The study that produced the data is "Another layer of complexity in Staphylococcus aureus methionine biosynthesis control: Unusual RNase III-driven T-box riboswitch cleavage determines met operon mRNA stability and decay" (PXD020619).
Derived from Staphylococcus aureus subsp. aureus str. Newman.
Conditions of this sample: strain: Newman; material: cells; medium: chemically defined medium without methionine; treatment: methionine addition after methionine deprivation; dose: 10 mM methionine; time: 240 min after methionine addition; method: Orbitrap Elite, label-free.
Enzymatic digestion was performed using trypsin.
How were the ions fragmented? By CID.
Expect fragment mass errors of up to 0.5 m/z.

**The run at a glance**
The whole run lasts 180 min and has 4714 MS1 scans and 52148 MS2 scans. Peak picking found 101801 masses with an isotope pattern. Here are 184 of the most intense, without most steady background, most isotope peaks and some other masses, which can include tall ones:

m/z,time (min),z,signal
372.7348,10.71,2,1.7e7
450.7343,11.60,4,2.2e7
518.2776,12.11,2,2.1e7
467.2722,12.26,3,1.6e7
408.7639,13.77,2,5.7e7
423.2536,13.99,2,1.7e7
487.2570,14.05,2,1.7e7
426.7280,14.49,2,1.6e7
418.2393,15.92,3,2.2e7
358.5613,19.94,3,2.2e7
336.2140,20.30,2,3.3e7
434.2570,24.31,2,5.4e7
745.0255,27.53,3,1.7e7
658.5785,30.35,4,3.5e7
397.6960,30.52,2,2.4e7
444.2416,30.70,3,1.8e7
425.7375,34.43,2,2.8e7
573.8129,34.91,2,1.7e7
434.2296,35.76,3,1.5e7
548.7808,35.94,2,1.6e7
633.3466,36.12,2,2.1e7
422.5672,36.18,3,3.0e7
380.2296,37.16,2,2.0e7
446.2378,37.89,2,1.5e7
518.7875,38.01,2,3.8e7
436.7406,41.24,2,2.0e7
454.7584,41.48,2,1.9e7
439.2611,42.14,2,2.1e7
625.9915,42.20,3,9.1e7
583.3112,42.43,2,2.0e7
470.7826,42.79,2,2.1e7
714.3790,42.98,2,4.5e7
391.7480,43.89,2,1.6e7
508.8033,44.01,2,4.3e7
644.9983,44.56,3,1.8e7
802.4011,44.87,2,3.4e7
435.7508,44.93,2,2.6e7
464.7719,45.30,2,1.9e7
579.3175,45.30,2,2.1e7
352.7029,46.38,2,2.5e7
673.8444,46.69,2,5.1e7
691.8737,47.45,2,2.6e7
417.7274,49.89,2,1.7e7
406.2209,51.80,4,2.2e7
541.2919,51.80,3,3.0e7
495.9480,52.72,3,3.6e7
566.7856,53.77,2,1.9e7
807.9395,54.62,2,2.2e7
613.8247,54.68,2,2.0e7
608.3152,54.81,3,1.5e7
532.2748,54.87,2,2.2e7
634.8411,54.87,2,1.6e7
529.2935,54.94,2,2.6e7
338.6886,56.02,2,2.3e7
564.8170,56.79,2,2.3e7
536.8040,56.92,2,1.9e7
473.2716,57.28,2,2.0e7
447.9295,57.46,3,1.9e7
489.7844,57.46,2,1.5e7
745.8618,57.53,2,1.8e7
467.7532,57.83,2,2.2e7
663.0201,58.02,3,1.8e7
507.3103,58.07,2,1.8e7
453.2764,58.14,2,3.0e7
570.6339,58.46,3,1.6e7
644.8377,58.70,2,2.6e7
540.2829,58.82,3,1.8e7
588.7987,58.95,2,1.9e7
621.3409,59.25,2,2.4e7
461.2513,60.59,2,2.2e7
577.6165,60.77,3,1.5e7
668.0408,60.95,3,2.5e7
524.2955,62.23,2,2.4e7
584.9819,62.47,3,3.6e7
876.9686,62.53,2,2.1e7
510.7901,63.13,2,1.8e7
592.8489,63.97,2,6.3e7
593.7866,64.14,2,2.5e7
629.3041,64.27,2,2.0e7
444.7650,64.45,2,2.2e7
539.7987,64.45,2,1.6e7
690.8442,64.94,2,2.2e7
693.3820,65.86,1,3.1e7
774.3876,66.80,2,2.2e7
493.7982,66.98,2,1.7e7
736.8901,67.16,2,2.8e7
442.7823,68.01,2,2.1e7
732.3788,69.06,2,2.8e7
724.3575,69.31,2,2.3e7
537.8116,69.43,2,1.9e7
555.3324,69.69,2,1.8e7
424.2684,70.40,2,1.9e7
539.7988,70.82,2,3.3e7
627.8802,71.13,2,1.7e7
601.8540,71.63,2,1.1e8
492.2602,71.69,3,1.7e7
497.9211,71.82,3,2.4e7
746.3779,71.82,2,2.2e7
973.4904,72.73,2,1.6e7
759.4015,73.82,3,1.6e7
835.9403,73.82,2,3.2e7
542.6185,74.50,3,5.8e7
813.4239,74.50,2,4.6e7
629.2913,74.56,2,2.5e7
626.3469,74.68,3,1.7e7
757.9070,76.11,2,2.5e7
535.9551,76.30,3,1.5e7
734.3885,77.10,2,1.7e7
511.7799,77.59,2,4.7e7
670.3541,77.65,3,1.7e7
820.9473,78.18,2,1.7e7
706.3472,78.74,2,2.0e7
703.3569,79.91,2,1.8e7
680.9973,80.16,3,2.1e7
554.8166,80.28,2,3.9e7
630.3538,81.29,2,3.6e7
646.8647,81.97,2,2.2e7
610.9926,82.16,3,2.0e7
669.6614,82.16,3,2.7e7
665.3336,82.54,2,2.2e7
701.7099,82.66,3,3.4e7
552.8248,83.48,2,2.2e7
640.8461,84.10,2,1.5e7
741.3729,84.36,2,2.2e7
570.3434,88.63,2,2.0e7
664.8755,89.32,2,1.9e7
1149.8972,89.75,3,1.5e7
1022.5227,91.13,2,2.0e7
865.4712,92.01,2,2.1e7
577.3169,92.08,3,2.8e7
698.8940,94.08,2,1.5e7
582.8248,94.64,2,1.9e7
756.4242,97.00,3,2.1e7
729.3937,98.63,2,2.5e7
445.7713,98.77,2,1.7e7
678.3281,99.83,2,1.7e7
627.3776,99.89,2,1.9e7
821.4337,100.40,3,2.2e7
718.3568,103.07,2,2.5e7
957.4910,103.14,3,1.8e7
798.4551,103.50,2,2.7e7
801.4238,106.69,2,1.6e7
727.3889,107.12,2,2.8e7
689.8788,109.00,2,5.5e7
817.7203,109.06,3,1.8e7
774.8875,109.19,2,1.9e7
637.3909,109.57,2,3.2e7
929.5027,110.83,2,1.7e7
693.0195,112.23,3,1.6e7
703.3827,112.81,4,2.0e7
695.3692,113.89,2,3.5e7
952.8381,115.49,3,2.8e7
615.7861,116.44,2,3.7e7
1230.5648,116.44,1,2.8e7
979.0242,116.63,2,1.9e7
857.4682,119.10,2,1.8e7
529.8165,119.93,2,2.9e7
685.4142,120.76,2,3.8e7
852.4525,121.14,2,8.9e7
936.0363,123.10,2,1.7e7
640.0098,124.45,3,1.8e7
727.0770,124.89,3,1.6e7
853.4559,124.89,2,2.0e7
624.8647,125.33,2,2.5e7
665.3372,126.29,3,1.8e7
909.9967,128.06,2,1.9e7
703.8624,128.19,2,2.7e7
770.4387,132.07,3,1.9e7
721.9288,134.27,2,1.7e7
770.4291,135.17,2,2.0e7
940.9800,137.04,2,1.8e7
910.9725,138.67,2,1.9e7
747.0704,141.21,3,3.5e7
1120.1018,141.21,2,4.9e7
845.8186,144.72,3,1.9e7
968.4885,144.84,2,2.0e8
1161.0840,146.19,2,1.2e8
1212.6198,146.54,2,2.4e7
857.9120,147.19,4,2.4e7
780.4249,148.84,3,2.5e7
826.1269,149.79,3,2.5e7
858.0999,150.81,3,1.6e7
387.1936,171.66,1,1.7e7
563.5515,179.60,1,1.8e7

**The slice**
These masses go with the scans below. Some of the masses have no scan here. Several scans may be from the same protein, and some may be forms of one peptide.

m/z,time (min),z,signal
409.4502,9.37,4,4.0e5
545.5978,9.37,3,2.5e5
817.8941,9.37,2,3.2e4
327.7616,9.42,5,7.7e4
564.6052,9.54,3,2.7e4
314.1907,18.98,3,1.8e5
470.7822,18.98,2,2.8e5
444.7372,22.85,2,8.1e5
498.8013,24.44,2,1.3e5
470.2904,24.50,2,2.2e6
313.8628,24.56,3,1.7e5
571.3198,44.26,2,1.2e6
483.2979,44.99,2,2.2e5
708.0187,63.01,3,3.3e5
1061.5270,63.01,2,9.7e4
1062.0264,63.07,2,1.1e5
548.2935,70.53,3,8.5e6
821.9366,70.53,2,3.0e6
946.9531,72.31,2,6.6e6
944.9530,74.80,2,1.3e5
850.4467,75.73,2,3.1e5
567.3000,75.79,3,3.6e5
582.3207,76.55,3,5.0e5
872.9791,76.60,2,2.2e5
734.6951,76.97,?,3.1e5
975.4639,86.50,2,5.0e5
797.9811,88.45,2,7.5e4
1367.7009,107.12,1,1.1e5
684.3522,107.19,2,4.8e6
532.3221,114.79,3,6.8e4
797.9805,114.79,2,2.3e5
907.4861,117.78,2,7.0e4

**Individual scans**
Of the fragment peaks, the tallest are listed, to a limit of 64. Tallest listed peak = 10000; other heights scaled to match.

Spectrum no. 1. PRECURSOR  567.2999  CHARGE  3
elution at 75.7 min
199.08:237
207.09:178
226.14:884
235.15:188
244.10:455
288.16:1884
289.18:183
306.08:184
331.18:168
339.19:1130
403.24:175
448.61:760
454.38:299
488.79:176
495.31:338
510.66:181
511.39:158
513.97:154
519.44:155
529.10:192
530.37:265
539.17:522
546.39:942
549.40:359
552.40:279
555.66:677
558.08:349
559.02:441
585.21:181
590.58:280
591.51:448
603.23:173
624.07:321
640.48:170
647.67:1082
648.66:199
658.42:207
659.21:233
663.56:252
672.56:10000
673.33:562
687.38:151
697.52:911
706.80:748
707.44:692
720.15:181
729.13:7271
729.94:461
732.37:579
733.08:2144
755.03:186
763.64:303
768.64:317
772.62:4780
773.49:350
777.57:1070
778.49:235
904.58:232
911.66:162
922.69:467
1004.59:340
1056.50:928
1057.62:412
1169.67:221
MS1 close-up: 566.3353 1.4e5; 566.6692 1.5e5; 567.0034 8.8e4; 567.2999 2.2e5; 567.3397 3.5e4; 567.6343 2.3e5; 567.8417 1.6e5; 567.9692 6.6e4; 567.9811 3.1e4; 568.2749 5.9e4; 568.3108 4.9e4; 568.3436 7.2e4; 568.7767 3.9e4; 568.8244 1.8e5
Likeliest peptide: [+57.0215]-VSLPGITEKDAEDIR
P(correct): 0.85
Protein: Pyruvate kinase (pyk, Q99TG5)
Marked peaks: b2-H2O (226.14) | b2 (244.10) | y2 (288.16) | b3-H2O (339.19) | b4 (454.38) | b10++ (549.40) | y12++ (672.56) | a7 or b13-H2O++ (697.52) | b13++ (706.80) | y13++ (729.13) | y14++ (772.62)

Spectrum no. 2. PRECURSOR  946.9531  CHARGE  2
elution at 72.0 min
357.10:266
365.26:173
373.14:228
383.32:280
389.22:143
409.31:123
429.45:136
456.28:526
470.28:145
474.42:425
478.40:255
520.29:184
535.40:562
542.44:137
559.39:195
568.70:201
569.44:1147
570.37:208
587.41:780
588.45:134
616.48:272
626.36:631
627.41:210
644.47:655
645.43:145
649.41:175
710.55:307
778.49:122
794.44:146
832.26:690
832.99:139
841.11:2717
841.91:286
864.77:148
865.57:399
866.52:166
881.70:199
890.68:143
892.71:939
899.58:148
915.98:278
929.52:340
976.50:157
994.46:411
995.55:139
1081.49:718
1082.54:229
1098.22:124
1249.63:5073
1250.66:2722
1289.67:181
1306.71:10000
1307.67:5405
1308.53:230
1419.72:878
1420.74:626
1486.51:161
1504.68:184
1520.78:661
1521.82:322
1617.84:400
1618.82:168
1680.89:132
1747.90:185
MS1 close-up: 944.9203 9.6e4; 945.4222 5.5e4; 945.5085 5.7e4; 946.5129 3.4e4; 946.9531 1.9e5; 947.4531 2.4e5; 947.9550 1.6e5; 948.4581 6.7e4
Likeliest peptide: IVC[+57.0215]TIGPASESEEMIEK
P(correct): 0.99
Protein: Pyruvate kinase (pyk, Q99TG5)
Marked peaks: b3 (373.14) | b4-H2O (456.28) | b4 (474.42) | b5-H2O (569.44) | b5 (587.41) | b5 isotope (588.45) | b6-H2O (626.36) | b6 (644.47) | b6 isotope (645.43) | y5 (649.41) | y13++ (710.55) | y6 (778.49) | y15++ (841.11) | y7 (865.57) | y7 isotope (866.52) | b9 (899.58) | y8 (994.46) | y8 isotope (995.55) | y9 (1081.49) | y9 isotope (1082.54) | y11 (1249.63) | y11 isotope (1250.66) | y12 (1306.71) | y12 isotope (1307.67) | y13 (1419.72) | y13 isotope (1420.74) | y14 (1520.78) | y14 isotope (1521.82) | b15 (1617.84) | b15 isotope (1618.82)

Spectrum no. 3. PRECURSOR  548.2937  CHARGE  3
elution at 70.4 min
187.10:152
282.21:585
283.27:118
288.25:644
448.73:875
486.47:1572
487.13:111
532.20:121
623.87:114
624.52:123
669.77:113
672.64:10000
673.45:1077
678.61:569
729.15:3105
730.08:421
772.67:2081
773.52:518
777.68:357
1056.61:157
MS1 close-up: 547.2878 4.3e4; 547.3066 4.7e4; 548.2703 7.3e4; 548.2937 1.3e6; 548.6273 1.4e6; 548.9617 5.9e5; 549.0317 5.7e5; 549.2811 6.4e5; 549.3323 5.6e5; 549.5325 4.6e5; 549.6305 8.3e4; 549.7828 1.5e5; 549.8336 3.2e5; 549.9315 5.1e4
Relative to scan 1, the neutral mass is about 57.02 Da lighter. The peaks in common include scan 1's y2, y12++, y13++ and y14++. Shifted by that mass, divided by the ion's charge: that scan's b2 to 187.10, b13++ to 678.61.
Likeliest peptide: VSLPGITEKDAEDIR
P(correct): 0.90
Protein: Pyruvate kinase (pyk, Q99TG5)
Marked peaks: b2 (187.10) | b3-H2O (282.21) | y2 (288.25) | y12+++ (448.73) | y13+++ (486.47) | y12++ (672.64) | b13++ (678.61) | y13++ (729.15) | y14++ (772.67)

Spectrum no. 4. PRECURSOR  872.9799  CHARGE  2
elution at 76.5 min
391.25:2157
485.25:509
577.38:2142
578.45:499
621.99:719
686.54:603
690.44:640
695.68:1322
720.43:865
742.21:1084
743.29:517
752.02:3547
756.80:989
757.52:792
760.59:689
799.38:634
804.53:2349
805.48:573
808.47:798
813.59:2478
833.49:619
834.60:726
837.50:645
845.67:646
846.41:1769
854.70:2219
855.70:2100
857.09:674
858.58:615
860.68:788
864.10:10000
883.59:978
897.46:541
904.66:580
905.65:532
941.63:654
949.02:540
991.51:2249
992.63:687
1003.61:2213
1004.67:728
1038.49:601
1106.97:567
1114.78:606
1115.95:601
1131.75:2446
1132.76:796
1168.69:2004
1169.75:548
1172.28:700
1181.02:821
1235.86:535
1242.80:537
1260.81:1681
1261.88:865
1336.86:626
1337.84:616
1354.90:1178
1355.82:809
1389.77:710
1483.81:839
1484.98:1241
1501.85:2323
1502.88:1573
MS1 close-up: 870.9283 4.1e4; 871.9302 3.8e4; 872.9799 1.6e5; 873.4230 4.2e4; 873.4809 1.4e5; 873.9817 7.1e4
Likeliest peptide: EILEEQKANISVFPK
P(correct): 0.99
Protein: Pyruvate kinase (pyk, Q99TG5)
Marked peaks: y3 (391.25) | b4 (485.25) | y5 (577.38) | y5 isotope (578.45) | y6 (690.44) | y12++ (695.68) | y13++ (752.02) | y7 (804.53) | y7 isotope (805.48) | y14++ (808.47) | y8-NH3 (858.58) | parent-H2O++ (864.10) | b8 (941.63) | y9 (1003.61) | y9 isotope (1004.67) | b9-NH3 (1038.49) | y10 (1131.75) | y10 isotope (1132.76) | b10 (1168.69) | b10 isotope (1169.75) | y11-H2O (1242.80) | y11 (1260.81) | y11 isotope (1261.88) | b12-H2O (1336.86) | b12 (1354.90) | b12 isotope (1355.82) | y12 (1389.77) | b13-H2O (1483.81) | b13 (1501.85) | y13 (1502.88)

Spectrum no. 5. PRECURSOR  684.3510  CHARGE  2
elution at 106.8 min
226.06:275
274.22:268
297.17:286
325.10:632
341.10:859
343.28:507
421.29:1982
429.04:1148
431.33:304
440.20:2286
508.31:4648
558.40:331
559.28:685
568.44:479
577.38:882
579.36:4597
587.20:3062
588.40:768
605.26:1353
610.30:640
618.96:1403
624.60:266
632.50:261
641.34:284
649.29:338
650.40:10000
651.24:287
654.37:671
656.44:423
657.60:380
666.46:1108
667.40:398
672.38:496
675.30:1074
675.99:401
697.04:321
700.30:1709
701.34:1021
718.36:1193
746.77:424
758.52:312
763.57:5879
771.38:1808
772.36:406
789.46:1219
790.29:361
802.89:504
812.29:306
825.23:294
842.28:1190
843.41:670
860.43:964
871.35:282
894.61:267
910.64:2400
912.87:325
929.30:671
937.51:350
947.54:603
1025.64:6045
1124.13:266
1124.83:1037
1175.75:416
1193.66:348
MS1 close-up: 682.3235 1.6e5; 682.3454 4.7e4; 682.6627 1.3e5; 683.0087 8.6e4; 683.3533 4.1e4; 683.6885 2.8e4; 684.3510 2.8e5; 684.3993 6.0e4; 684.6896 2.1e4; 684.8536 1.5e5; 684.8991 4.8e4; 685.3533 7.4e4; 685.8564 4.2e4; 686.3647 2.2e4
Likeliest peptide: ENVDFIAASFVR
P(correct): 0.99
Protein: Pyruvate kinase (pyk, Q99TG5)
Marked peaks: b2-H2O (226.06) | y2 (274.22) | b3-H2O (325.10) | b3 (343.28) | y3 (421.29) | b4-H2O (440.20) | y4 (508.31) | a5 (577.38) | y5 (579.36) | b5-H2O (587.20) | b5 (605.26) | y6 (650.40) | y6 isotope (651.24) | parent-H2O++ (675.30) | b6-H2O (700.30) | b6 (718.36) | y7 (763.57) | b7-H2O (771.38) | b7 (789.46) | b7 isotope (790.29) | b8 (860.43) | y8 (910.64) | b9 (947.54) | y9 (1025.64) | y10 (1124.83) | b11-H2O (1175.75) | b11 (1193.66)

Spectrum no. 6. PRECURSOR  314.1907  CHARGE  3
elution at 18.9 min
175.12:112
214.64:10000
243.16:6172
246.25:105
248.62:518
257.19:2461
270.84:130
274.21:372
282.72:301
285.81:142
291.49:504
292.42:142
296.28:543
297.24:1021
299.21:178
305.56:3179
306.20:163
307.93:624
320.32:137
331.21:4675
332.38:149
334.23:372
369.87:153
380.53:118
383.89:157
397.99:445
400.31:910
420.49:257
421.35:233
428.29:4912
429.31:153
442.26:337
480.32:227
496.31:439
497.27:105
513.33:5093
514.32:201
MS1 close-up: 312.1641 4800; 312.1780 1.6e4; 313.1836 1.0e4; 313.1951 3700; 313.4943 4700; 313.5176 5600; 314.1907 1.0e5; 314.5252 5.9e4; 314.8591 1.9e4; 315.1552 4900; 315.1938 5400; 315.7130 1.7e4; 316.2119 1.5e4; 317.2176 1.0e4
Likeliest peptide: KGVN[+0.9840]LPGVR
P(correct): 0.90
Protein: Pyruvate kinase (pyk, Q99TG5)
Marked peaks: y4++ (214.64) | y2 (274.21) | b6++ (305.56) | y3 (331.21) | b7++ (334.23) | b4 (400.31) | y4 (428.29) | y4 isotope (429.31) | b5-NH3 (496.31) | b5-NH3 isotope (497.27) | b5 (513.33) | b5 isotope (514.32)

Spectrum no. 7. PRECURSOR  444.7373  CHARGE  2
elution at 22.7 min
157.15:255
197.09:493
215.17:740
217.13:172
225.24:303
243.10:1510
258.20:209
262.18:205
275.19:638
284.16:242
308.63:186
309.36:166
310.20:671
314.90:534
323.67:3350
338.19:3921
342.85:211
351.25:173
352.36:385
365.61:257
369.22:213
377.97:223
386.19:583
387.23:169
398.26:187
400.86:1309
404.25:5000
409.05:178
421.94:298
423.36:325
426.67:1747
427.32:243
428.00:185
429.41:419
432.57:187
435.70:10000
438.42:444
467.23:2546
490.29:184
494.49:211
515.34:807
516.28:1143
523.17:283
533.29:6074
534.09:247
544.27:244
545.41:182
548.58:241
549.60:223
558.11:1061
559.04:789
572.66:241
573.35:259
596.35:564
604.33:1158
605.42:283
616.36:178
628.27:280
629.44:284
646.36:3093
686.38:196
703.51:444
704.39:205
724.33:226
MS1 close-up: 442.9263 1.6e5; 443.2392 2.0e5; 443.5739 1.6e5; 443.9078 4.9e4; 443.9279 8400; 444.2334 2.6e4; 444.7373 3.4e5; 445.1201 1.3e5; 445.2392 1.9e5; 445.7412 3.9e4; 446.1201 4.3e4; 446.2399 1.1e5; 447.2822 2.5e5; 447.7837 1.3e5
Against scan 4, this peptide measures about 856.49 Da lighter. Moved by the same mass, divided by the ion's charge: that scan's y10 to 275.19 (y2 here), y11 to 404.25 (y3 here), y12 to 533.29 (y4 here), y13 to 646.36 (y5 here), y13++ to 323.67 (y5++ here).
Likeliest peptide: EILEEQK
P(correct): 0.80
Protein: Pyruvate kinase (pyk, Q99TG5), if the peptide is right
Marked peaks: a2 (215.17) | b2-H2O (225.24) | b2 (243.10) | y2 (275.19) | y5++ (323.67) | b3-H2O (338.19) | y3-H2O (386.19) | y3 (404.25) | parent-H2O++ (435.70) | b4-H2O (467.23) | y4-H2O (515.34) | y4-NH3 (516.28) | y4 (533.29) | b5-H2O (596.35) | y5-H2O (628.27) | y5 (646.36) | b6-H2O (724.33)

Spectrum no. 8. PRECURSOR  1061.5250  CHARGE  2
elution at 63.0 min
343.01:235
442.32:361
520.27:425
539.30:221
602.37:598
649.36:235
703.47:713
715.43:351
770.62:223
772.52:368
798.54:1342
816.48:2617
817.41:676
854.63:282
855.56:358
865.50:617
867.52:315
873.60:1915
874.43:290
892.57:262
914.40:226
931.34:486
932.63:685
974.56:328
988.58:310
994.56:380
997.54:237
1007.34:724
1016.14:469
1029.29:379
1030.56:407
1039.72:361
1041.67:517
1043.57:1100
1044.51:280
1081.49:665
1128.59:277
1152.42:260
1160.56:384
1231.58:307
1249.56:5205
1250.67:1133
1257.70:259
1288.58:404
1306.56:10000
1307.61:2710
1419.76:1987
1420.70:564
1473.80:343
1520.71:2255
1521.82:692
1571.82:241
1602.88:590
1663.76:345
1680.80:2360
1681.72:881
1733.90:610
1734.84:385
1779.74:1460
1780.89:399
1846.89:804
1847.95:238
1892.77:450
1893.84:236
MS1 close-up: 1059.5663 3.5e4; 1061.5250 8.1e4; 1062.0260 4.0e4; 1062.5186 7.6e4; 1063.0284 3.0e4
Against scan 2, the neutral mass is about 229.14 Da heavier. Recurring here: scan 2's y5, y7, y8, y9, y11, y12, y13 and y14. Shifted by that mass: that scan's b3 to 602.37 (b5 here), b4 to 703.47 (b6 here), b5 to 816.48 (b7 here), b6 to 873.60 (b8 here), b9 to 1128.59 (b11 here).
Likeliest peptide: TKIVC[+57.0215]TIGPASESEEMIEK
P(correct): 0.99
Protein: Pyruvate kinase (pyk, Q99TG5)
Marked peaks: b4 (442.32) | y4 (520.27) | b5 (602.37) | y5 (649.36) | b6 (703.47) | b7-H2O (798.54) | b7 (816.48) | b7 isotope (817.41) | b8-H2O (855.56) | y7 (865.50) | b8 (873.60) | b8 isotope (874.43) | y8 (994.56) | b10 (1041.67) | y9 (1081.49) | b11 (1128.59) | y10 (1152.42) | y11-H2O (1231.58) | y11 (1249.56) | y11 isotope (1250.67) | b12 (1257.70) | y12-H2O (1288.58) | y12 (1306.56) | y12 isotope (1307.61) | y13 (1419.76) | y13 isotope (1420.70) | b14 (1473.80) | y14 (1520.71) | y14 isotope (1521.82) | b15 (1602.88) | y15-NH3 (1663.76) | y15 (1680.80) | y15 isotope (1681.72) | b16 (1733.90) | b16 isotope (1734.84) | y16 (1779.74) | y16 isotope (1780.89) | b17 (1846.89) | b17 isotope (1847.95)

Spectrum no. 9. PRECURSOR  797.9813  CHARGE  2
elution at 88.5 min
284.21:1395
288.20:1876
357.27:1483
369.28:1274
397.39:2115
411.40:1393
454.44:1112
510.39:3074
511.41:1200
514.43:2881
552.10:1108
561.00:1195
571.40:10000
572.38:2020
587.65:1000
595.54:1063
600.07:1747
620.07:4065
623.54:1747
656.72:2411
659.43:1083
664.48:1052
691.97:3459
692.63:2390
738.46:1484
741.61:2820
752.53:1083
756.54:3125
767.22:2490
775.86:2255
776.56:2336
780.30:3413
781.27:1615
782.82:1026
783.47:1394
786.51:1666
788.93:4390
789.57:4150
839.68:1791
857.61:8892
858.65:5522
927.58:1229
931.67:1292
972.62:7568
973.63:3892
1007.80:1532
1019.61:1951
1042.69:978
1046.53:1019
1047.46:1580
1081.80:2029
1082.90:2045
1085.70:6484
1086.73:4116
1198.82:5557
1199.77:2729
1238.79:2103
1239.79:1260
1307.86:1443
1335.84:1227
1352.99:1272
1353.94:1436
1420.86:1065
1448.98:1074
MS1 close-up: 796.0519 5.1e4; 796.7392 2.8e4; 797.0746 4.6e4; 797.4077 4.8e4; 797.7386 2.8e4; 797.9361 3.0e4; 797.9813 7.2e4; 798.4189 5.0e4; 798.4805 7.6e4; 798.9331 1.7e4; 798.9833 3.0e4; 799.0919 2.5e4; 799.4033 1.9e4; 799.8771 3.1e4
Likeliest peptide: IVAILLDTK[+57.0215]GPEIR
P(correct): 0.75
Protein: Pyruvate kinase (pyk, Q99TG5), if the peptide is right
Marked peaks: b3 (284.21) | y2 (288.20) | a4 (369.28) | b4 (397.39) | b5 (510.39) | b5 isotope (511.41) | y4 (514.43) | y5 (571.40) | y5 isotope (572.38) | a6 (595.54) | y10++ (600.07) | b6 (623.54) | y11++ (656.72) | y12++ (691.97) | b7 or y6-H2O (738.46) | y13++ (741.61) | y6 (756.54) | parent-H2O++ (788.93) | b8 (839.68) | y7 (857.61) | y7 isotope (858.65) | y8 (972.62) | y8 isotope (973.63) | b9-NH3 (1007.80) | b10 (1081.80) | y9 (1085.70) | y9 isotope (1086.73) | y10 (1198.82) | y10 isotope (1199.77) | b12 (1307.86) | b13 (1420.86)

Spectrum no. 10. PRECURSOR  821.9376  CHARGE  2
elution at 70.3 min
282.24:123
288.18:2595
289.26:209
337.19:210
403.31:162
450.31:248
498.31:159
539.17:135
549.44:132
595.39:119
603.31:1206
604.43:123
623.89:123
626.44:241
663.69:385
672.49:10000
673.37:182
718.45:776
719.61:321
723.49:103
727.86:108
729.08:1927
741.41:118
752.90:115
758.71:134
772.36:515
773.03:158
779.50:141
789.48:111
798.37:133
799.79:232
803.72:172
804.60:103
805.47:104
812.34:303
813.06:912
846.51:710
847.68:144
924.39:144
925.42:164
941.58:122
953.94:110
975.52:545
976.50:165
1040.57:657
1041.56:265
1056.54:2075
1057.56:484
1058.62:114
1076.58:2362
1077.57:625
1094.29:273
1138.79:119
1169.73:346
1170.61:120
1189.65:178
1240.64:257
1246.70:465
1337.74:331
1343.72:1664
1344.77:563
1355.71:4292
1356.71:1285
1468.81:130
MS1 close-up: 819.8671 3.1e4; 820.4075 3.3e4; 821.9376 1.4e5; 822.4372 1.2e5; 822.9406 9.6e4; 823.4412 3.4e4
Same neutral mass as scan 3, in a different charge state and at about the same time. Recurring here: scan 3's y2, y12++, y13++ and y14++.
Likeliest peptide: VSLPGITEKDAEDIR
P(correct): 0.99
Protein: Pyruvate kinase (pyk, Q99TG5)
Marked peaks: y2 (288.18) | y3 (403.31) | y5 (603.31) | y5 isotope (604.43) | y12++ (672.49) | y6 (718.45) | y6 isotope (719.61) | y13++ (729.08) | y14++ (772.36) | parent-H2O++ (813.06) | y7 (846.51) | y7 isotope (847.68) | y8 (975.52) | y8 isotope (976.50) | b10 (1040.57) | b10 isotope (1041.56) | y9 (1076.58) | y9 isotope (1077.57) | b12 (1240.64) | y11 (1246.70) | b13-H2O (1337.74) | y12 (1343.72) | y12 isotope (1344.77) | b13 (1355.71) | b13 isotope (1356.71) | b14 (1468.81)

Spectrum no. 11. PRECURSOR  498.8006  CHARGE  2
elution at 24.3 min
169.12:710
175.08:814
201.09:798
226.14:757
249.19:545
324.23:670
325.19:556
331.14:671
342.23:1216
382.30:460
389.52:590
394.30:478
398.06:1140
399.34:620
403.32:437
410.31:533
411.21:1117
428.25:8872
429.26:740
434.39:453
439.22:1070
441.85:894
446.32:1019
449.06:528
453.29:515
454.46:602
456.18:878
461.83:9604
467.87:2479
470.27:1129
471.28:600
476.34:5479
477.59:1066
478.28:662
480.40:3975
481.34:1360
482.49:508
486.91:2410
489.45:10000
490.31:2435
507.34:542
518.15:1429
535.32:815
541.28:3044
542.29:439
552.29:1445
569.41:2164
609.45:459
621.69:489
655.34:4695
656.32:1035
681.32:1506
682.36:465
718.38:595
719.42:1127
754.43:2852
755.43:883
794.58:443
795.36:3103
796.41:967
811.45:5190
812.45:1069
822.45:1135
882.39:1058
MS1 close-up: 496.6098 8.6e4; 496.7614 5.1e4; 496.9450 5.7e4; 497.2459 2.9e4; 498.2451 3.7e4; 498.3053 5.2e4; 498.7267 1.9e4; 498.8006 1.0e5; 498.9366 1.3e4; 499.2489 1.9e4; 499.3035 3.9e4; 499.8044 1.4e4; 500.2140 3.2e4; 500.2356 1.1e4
Relative to scan 6, the neutral mass is about 56.04 Da heavier. Recurring here: scan 6's y3 and y4. Shifted by that mass: that scan's b4 to 456.18, b5 to 569.41.
Likeliest peptide: [+57.0215]-KGVNLPGVR
P(correct): 0.60
Other contenders: K[+57.0215]GVNLPGVR (0.10)
Same sequence; the site is what is uncertain.
Protein: Pyruvate kinase (pyk, Q99TG5), if the peptide is right
Marked peaks (first sequence): y1 (175.08) | b2-NH3 (226.14) | b3-H2O (324.23) | y3 (331.14) | b3 (342.23) | y4-NH3 (411.21) | y4 (428.25) | y4 isotope (429.26) | b4-NH3 (439.22) | b4 (456.18) | parent-H2O++ (489.45) | y5 (541.28) | y5 isotope (542.29) | b5-NH3 (552.29) | b5 (569.41) | y6 (655.34) | y6 isotope (656.32) | y7 (754.43) | y7 isotope (755.43) | y8 (811.45) | y8 isotope (812.45) | b8 (822.45)

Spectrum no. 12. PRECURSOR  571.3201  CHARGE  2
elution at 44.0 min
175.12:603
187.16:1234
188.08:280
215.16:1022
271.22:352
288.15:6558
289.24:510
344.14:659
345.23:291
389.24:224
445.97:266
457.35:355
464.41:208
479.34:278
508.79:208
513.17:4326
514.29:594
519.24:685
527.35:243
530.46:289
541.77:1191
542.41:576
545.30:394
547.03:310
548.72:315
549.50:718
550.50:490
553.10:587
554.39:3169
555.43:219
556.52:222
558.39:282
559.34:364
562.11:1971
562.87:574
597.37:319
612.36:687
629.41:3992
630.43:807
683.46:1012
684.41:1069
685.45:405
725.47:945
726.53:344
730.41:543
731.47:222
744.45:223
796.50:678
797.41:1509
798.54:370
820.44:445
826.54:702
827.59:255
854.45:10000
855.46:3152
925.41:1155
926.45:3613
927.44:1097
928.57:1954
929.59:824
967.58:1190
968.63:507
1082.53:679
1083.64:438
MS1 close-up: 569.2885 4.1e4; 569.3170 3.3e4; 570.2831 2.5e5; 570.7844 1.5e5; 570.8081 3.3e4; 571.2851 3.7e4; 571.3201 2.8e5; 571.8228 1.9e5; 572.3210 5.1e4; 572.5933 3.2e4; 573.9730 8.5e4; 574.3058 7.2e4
Likeliest peptide: [+57.0215]-RPSDVLEIR
P(correct): 0.80
Protein: Pyruvate kinase (pyk, Q99TG5), if the peptide is right
Marked peaks: y1 (175.12) | y2-NH3 (271.22) | y2 (288.15) | b4 (513.17) | b4 isotope (514.29) | y4 (530.46) | parent-H2O++ (562.11) | y5 (629.41) | y5 isotope (630.43) | b6 (725.47) | y6 (744.45) | b7 (854.45) | b7 isotope (855.46) | y8 (928.57) | y8 isotope (929.59) | b8 (967.58) | b8 isotope (968.63)

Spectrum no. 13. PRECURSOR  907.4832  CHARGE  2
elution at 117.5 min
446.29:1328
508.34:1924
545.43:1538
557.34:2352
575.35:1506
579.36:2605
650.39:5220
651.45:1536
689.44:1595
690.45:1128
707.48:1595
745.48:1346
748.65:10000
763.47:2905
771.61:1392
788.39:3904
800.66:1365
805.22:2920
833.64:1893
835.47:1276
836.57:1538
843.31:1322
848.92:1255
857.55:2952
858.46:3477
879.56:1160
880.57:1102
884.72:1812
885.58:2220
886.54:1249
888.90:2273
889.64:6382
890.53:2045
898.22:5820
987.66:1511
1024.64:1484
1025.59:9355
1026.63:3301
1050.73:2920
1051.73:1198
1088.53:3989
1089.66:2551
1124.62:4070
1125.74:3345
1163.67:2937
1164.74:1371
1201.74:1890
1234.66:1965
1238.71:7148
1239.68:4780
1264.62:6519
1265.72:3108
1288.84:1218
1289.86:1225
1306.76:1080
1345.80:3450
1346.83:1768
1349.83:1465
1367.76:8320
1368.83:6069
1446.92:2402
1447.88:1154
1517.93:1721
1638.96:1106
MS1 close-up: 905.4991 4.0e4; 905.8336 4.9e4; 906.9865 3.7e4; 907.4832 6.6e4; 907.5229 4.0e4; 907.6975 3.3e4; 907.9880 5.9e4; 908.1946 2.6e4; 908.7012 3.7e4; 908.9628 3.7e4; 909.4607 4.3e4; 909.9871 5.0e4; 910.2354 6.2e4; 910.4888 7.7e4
Likeliest peptide: FGIKENVDFIAASFVR via the M+1 peak
P(correct): 0.98
Protein: Pyruvate kinase (pyk, Q99TG5)
Marked peaks: b4 (446.29) | y4 (508.34) | b5-H2O (557.34) | b5 (575.35) | y5 (579.36) | y6 (650.39) | y6 isotope (651.45) | b6 (689.44) | y7-H2O (745.48) | y13++ (748.65) | y7 (763.47) | b7 (788.39) | y14++ (805.22) | y15++ (833.64) | b8-H2O (885.58) | b8-H2O isotope (886.54) | parent-H2O++ (898.22) | y9 (1025.59) | y9 isotope (1026.63) | y10 (1124.62) | y10 isotope (1125.74) | b10 (1163.67) | b10 isotope (1164.74) | b11 (1234.66) | y11 (1238.71) | y11 isotope (1239.68) | y12 (1367.76) | y12 isotope (1368.83) | b15 (1638.96)

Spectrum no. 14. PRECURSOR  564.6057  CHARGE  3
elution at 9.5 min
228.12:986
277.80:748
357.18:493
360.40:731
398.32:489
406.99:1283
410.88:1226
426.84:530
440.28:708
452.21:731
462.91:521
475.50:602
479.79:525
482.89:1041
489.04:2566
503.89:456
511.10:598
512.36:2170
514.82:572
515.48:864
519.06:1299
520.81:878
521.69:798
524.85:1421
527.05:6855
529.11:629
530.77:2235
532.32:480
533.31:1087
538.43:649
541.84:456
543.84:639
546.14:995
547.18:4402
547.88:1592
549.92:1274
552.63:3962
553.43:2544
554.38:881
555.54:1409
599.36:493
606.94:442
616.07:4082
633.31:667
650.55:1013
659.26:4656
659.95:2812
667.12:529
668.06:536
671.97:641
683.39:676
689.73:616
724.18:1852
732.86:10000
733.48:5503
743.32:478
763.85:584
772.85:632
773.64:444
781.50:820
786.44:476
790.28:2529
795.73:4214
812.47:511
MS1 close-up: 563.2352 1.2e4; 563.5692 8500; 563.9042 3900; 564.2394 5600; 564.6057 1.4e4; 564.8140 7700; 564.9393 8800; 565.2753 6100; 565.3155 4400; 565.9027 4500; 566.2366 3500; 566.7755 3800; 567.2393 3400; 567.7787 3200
Likeliest peptide: LNFSHGSHEEH[+57.0215]KGR
P(correct): 0.70
Other contenders: LNFSHGSHEEHK[+57.0215]GR (0.15)
Same sequence; the site is what is uncertain.
Protein: Pyruvate kinase (pyk, Q99TG5)
Marked peaks (first sequence): b2 (228.12) | b3-H2O (357.18) | y6++ (406.99) | y12+++ (489.04) | y8++ (519.06) | y13+++ (527.05) | y9++ (547.18) | b5 (599.36) | y10++ (616.07) | y11++ (659.26) | y5 (683.39) | y12++ (732.86) | b7 (743.32) | y13++ (790.28) | y6 (812.47)

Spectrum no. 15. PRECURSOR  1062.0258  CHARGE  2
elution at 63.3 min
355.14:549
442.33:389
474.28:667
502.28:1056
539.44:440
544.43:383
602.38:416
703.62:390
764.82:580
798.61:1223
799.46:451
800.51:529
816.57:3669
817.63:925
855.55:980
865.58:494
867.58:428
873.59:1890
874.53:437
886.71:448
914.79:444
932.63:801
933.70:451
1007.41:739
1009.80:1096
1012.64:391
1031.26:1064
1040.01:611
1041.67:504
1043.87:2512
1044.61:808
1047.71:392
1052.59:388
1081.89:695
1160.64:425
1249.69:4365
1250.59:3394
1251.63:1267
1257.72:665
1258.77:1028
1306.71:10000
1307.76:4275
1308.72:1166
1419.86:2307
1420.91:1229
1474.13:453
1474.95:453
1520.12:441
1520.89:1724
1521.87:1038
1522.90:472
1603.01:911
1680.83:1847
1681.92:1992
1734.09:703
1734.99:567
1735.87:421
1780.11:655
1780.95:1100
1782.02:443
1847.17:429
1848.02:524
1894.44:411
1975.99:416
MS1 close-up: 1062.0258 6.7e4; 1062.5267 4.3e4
Likeliest peptide: TKIVC[+57.0215]TIGPASESEEMIEK via the M+1 peak
P(correct): 0.99
Protein: Pyruvate kinase (pyk, Q99TG5)
Marked peaks: b4 (442.33) | b5 (602.38) | b6 (703.62) | b7-H2O (798.61) | b7 (816.57) | b7 isotope (817.63) | b8-H2O (855.55) | y7 (865.58) | b16++ (867.58) | b8 (873.59) | b8 isotope (874.53) | b10 (1041.67) | parent-H2O++ (1052.59) | y11 (1249.69) | y11 isotope (1250.59) | b12 (1257.72) | y12 (1306.71) | y12 isotope (1307.76) | y13 (1419.86) | y13 isotope (1420.91) | y14 (1520.89) | y14 isotope (1521.87) | b15 (1603.01) | y15 (1680.83) | y15 isotope (1681.92) | b16 (1734.09) | b16 isotope (1734.99) | b17 (1847.17) | b17 isotope (1848.02) | b18 (1975.99)

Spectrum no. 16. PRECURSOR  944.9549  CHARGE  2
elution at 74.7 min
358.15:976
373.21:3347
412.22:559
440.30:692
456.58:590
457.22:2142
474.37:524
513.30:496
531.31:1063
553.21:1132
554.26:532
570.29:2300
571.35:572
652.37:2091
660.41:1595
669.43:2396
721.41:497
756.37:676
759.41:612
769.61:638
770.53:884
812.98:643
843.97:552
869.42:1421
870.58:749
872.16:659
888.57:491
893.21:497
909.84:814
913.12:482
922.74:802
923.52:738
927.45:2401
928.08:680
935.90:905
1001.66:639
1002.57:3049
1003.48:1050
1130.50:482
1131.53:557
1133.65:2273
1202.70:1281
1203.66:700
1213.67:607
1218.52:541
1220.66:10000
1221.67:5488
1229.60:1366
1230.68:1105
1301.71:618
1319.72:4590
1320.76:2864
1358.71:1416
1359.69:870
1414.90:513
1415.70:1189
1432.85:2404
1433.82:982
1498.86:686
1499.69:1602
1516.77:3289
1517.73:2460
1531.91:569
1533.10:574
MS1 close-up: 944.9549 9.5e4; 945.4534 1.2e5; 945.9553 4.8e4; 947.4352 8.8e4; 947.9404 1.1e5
Likeliest peptide: [+57.0215]-GNEVIVSMNEVEGTPEK
P(correct): 0.65
Other contenders: GNE[+57.0215]VIVSMNEVEGTPEK (0.05)
Same sequence; the site is what is uncertain.
Protein: Pyruvate kinase (pyk, Q99TG5), if the peptide is right
Marked peaks (first sequence): b3 (358.15) | y3 (373.21) | b4-NH3 (440.30) | b4 (457.22) | y4 (474.37) | y5-H2O (513.30) | y5 (531.31) | b5-NH3 (553.21) | b5-NH3 isotope (554.26) | b5 (570.29) | b5 isotope (571.35) | b6-NH3 (652.37) | y6 (660.41) | b6 (669.43) | b7 (756.37) | y7 (759.41) | b8-H2O (869.42) | y8 (888.57) | parent-H2O++ (935.90) | b9 (1001.66) | y9 (1002.57) | y9 isotope (1003.48) | b10 (1130.50) | y10 (1133.65) | y11-H2O (1202.70) | y11 (1220.66) | y11 isotope (1221.67) | b11 (1229.60) | b11 isotope (1230.68) | y12-H2O (1301.71) | y12 (1319.72) | y12 isotope (1320.76) | b12 (1358.71) | b12 isotope (1359.69) | y13-H2O (1414.90) | b13 (1415.70) | y13 (1432.85) | y13 isotope (1433.82) | b14-H2O (1498.86) | b14-NH3 (1499.69) | b14 (1516.77) | b14 isotope (1517.73) | y14 (1531.91) | y14 isotope (1533.10)

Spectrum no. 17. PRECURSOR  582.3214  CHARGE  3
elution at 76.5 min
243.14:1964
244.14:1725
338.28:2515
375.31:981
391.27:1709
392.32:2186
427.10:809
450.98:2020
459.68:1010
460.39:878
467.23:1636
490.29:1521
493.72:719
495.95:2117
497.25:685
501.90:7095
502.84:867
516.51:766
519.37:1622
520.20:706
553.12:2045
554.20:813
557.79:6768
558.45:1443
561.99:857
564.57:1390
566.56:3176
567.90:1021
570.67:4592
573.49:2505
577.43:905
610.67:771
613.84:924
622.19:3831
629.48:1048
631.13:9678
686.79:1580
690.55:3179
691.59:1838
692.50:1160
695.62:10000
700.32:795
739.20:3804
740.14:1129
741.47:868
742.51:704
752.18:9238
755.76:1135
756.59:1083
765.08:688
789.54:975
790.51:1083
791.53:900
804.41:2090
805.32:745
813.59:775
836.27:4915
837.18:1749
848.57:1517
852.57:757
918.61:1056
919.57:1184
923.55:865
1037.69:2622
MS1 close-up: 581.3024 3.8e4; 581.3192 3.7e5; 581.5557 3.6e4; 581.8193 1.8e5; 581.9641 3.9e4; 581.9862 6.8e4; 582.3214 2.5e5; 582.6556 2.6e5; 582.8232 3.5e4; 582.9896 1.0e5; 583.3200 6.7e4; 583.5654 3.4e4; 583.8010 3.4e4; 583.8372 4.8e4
Same neutral mass as scan 4, in a different charge state and at about the same time. Recurring here: that scan's y3, y5, y6, y7, y12++ and y13++.
Likeliest peptide: EILEEQKANISVFPK
P(correct): 0.99
Protein: Pyruvate kinase (pyk, Q99TG5)
Marked peaks: b2 (243.14) | y2 (244.14) | b3-H2O (338.28) | y3 (391.27) | b4-H2O (467.23) | y4 (490.29) | y13+++ (501.90) | b9-H2O++ (519.37) | y10++ (566.56) | y5 (577.43) | y11++ (631.13) | y6 (690.55) | y6 isotope (691.59) | y12++ (695.62) | y13++ (752.18) | y7 (804.41) | y7 isotope (805.32) | b7-H2O (852.57)

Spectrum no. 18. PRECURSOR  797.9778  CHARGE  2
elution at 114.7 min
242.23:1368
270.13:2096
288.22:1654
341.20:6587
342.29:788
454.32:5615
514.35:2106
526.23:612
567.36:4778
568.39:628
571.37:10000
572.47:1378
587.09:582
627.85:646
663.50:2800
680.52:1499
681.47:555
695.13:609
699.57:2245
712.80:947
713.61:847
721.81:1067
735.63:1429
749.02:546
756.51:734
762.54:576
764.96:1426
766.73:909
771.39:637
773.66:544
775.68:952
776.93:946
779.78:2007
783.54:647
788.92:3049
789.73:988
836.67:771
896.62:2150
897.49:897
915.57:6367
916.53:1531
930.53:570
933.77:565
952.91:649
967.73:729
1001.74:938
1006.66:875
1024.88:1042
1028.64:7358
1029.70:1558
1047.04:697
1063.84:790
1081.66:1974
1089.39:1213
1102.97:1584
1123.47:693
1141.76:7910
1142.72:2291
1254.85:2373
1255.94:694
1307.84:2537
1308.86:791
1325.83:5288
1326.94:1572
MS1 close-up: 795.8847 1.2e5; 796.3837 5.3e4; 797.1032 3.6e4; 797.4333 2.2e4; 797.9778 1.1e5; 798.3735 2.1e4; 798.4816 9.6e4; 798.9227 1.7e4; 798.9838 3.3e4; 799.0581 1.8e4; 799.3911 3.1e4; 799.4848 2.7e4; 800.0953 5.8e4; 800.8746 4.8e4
Likeliest peptide: [+57.0215]-IVAILLDTKGPEIR
P(correct): 0.90
Protein: Pyruvate kinase (pyk, Q99TG5)
Marked peaks: a2 (242.23) | b2 (270.13) | y2 (288.22) | b3 (341.20) | b4 (454.32) | y4 (514.35) | b5 (567.36) | b5 isotope (568.39) | y5 (571.37) | y5 isotope (572.47) | y11++ (627.85) | y12++ or b6-NH3 (663.50) | b6 (680.52) | y6 (699.57) | y7-NH3 (783.54) | parent-H2O++ (788.92) | b8 (896.62) | y8 (915.57) | y8 isotope (916.53) | b9-H2O (1006.66) | y9 (1028.64) | y9 isotope (1029.70) | b10-H2O (1063.84) | b10 (1081.66) | y10 (1141.76) | y10 isotope (1142.72) | y11 (1254.85) | y11 isotope (1255.94) | b12 (1307.84) | y12 (1325.83) | y12 isotope (1326.94)

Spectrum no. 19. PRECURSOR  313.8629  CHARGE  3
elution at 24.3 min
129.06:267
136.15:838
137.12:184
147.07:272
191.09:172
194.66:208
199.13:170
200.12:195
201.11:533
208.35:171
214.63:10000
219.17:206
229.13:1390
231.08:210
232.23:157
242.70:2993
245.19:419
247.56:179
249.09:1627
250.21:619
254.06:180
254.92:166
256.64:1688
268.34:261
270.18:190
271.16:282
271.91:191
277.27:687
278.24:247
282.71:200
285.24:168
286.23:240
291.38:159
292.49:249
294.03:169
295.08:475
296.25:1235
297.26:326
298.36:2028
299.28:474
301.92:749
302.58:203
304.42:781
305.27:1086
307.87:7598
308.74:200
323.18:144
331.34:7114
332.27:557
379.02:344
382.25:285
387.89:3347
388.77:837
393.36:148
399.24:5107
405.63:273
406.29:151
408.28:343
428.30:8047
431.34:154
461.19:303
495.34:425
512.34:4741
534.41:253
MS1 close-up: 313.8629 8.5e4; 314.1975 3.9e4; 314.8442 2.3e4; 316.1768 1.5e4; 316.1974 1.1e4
Against scan 6, this peptide measures about 0.98 Da lighter. Shared peaks include that scan's b6++, y3, y4 and y4++.
Likeliest peptide: KGVNLPGVR
P(correct): 0.99
Protein: Pyruvate kinase (pyk, Q99TG5)
Marked peaks: y4++ (214.63) | b5++ (256.64) | b6-H2O++ (296.25) | b6++ (305.27) | parent-H2O+++ (307.87) | y3 (331.34) | b4 (399.24) | y4 (428.30) | b5 (512.34)

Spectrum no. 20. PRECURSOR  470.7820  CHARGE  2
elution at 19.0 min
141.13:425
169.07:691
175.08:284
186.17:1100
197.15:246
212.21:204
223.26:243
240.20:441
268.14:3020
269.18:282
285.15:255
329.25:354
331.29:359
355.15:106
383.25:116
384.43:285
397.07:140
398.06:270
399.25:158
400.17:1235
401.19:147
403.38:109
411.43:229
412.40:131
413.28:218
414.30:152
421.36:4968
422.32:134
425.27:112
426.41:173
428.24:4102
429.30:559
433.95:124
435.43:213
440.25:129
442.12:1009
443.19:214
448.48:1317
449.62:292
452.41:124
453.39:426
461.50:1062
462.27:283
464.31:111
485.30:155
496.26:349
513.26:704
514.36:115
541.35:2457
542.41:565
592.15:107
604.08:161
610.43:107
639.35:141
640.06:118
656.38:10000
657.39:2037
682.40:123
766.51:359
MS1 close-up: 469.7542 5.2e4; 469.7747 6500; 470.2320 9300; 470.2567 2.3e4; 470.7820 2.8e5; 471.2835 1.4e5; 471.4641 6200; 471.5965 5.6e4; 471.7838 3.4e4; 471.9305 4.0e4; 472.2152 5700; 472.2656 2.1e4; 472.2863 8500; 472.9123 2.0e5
Same neutral mass as scan 6, at another charge and at about the same time. Recurring here: scan 6's b4, b5, y3 and y4.
Likeliest peptide: KGVN[+0.9840]LPGVR
P(correct): 0.98
Protein: Pyruvate kinase (pyk, Q99TG5)
Marked peaks: b2-NH3 (169.07) | y1 (175.08) | b2 (186.17) | b3-NH3 (268.14) | b3 (285.15) | y3 (331.29) | b4 (400.17) | b4 isotope (401.19) | y4 (428.24) | y4 isotope (429.30) | parent-H2O++ (461.50) | b5-NH3 (496.26) | b5 (513.26) | b5 isotope (514.36) | y5 (541.35) | y5 isotope (542.41) | y6 (656.38) | y6 isotope (657.39) | b8 (766.51)

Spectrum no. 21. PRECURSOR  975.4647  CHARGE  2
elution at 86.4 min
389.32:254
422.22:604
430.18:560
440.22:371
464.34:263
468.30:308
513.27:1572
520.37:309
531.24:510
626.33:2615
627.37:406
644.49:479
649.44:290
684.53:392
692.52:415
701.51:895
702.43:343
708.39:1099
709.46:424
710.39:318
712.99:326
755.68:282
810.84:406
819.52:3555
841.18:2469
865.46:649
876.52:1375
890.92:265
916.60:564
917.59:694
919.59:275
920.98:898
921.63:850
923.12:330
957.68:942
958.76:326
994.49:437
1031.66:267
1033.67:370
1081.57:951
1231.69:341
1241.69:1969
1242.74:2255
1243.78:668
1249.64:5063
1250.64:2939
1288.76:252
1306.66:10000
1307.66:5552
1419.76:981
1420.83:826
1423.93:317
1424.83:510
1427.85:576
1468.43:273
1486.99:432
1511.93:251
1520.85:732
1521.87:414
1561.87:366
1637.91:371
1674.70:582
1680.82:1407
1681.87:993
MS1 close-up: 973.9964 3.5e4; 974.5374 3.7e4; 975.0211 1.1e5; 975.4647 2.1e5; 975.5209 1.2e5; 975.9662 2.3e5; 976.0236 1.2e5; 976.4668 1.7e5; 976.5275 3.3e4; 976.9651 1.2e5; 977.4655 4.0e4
Compared with scan 2, the neutral mass is about 57.02 Da heavier. Shared peaks include that scan's y7, y8, y9, y11, y12, y13, y14 and y15++. Moved by the same mass: that scan's b3 to 430.18, b4 to 531.24, b5 to 644.49, b6 to 701.51, b15 to 1674.70.
Likeliest peptide: [+57.0215]-IVC[+57.0215]TIGPASESEEMIEK
P(correct): 0.70
Protein: Pyruvate kinase (pyk, Q99TG5), if the peptide is right
Marked peaks: y3 (389.32) | b3 (430.18) | b4-H2O (513.27) | y4 (520.37) | b4 (531.24) | b5-H2O (626.33) | b5 (644.49) | y5 (649.44) | b6 (701.51) | b6 isotope (702.43) | y15++ (841.18) | y7 (865.46) | y8 (994.49) | y9 (1081.57) | y11-H2O (1231.69) | y11 (1249.64) | y11 isotope (1250.64) | y12-H2O (1288.76) | y12 (1306.66) | y12 isotope (1307.66) | y13 (1419.76) | y13 isotope (1420.83) | y14 (1520.85) | y14 isotope (1521.87) | b14 (1561.87) | b15 (1674.70) | y15 (1680.82) | y15 isotope (1681.87)

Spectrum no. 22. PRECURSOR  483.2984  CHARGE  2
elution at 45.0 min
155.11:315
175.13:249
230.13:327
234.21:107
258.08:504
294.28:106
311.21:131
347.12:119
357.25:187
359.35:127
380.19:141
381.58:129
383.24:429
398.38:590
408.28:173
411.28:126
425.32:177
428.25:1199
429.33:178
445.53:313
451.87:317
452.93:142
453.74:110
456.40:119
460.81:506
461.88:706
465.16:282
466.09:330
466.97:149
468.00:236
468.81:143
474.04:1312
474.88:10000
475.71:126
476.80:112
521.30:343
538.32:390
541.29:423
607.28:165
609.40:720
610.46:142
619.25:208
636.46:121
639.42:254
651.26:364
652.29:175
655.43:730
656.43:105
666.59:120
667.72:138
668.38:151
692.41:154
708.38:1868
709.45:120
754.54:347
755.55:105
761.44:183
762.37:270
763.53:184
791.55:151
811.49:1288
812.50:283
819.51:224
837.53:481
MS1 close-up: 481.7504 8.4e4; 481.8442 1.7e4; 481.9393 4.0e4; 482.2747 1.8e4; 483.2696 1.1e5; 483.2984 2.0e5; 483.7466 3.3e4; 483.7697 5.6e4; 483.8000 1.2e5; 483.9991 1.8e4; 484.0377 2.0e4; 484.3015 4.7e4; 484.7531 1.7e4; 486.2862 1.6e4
Against scan 20, the neutral mass is about 25.03 Da heavier. Shared peaks include that scan's y1, y4 and y5. Shifted by that mass: scan 20's b5 to 538.32.
Likeliest peptide: [+26.0157]-KGVNLPGVR
P(correct): 0.80
Protein: Pyruvate kinase (pyk, Q99TG5), if the peptide is right
Marked peaks: b1 (155.11) | y1 (175.13) | y4 (428.25) | y4 isotope (429.33) | parent-H2O++ (474.04) | b5-NH3 (521.30) | b5 (538.32) | y5 (541.29) | y6 (655.43) | y6 isotope (656.43) | y7 (754.54) | y7 isotope (755.55) | y8 (811.49) | y8 isotope (812.50)

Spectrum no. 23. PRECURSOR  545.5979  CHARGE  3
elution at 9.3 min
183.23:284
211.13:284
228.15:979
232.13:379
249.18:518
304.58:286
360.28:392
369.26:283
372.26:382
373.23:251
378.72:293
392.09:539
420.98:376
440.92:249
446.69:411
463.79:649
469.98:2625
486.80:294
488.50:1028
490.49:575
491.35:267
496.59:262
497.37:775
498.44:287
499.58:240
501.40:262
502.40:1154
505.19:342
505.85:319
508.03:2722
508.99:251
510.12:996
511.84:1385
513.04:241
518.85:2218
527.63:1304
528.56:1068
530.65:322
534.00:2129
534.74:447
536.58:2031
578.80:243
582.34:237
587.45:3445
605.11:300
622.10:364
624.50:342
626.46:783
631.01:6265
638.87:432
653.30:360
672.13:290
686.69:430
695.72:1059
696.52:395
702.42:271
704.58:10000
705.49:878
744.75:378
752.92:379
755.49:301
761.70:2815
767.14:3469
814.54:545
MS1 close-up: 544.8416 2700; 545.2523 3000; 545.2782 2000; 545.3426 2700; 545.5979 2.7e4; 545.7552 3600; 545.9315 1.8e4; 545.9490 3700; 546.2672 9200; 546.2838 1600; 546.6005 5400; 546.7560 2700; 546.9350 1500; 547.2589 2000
Likeliest peptide: LNFSHGSHEEHKGR
P(correct): 0.99
Protein: Pyruvate kinase (pyk, Q99TG5)
Marked peaks: b2 (228.15) | y2 (232.13) | y3 (360.28) | y12+++ (469.98) | y4 (497.37) | y4 isotope (498.44) | y13+++ (508.03) | y9++ (518.85) | y10++ (587.45) | y5 (626.46) | y11++ (631.01) | y12++ (704.58) | y6 (755.49) | y13++ (761.70)

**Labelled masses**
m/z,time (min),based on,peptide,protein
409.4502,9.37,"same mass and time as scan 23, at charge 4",LNFSHGSHEEHKGR,pyk
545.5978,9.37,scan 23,LNFSHGSHEEHKGR,pyk
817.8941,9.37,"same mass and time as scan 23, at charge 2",LNFSHGSHEEHKGR,pyk
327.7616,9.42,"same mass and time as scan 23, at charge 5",LNFSHGSHEEHKGR,pyk
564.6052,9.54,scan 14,LNFSHGSHEEH[+57.0215]KGR (site uncertain),pyk
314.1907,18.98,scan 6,KGVN[+0.9840]LPGVR,pyk
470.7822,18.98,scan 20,KGVN[+0.9840]LPGVR,pyk
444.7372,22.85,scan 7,EILEEQK (uncertain),"pyk, if the peptide is right"
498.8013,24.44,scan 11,[+57.0215]-KGVNLPGVR (uncertain),"pyk, if the peptide is right"
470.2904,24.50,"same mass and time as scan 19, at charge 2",KGVNLPGVR,pyk
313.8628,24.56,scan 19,KGVNLPGVR,pyk
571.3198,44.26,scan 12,[+57.0215]-RPSDVLEIR (uncertain),"pyk, if the peptide is right"
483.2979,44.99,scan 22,[+26.0157]-KGVNLPGVR (uncertain),"pyk, if the peptide is right"
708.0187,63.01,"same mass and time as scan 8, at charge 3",TKIVC[+57.0215]TIGPASESEEMIEK,pyk
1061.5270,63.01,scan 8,TKIVC[+57.0215]TIGPASESEEMIEK,pyk
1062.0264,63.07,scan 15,TKIVC[+57.0215]TIGPASESEEMIEK via the M+1 peak,pyk
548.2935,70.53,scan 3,VSLPGITEKDAEDIR,pyk
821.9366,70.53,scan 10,VSLPGITEKDAEDIR,pyk
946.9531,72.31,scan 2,IVC[+57.0215]TIGPASESEEMIEK,pyk
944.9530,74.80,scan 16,[+57.0215]-GNEVIVSMNEVEGTPEK (uncertain),"pyk, if the peptide is right"
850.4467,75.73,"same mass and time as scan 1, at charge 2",[+57.0215]-VSLPGITEKDAEDIR,pyk
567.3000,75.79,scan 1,[+57.0215]-VSLPGITEKDAEDIR,pyk
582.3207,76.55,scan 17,EILEEQKANISVFPK,pyk
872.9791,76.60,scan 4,EILEEQKANISVFPK,pyk
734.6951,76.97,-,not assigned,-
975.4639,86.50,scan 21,[+57.0215]-IVC[+57.0215]TIGPASESEEMIEK (uncertain),"pyk, if the peptide is right"
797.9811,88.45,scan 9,IVAILLDTK[+57.0215]GPEIR (uncertain),"pyk, if the peptide is right"
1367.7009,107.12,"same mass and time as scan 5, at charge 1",ENVDFIAASFVR,pyk
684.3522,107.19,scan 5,ENVDFIAASFVR,pyk
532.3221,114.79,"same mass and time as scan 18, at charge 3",[+57.0215]-IVAILLDTKGPEIR,pyk
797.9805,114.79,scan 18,[+57.0215]-IVAILLDTKGPEIR,pyk
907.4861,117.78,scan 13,FGIKENVDFIAASFVR via the M+1 peak,pyk

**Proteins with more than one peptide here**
- Scans 1, 2, 3, 4, 5, 6, 8, 10, 13, 14, 15, 17, 18, 19, 20 and 23: 9 peptides of Pyruvate kinase (pyk, Q99TG5). These scans cover residues 4-22, 33-46, 60-73, 156-195 and 205-219 of its 585 residues. Scans 7, 9, 11, 12, 16, 21 and 22 may belong here too.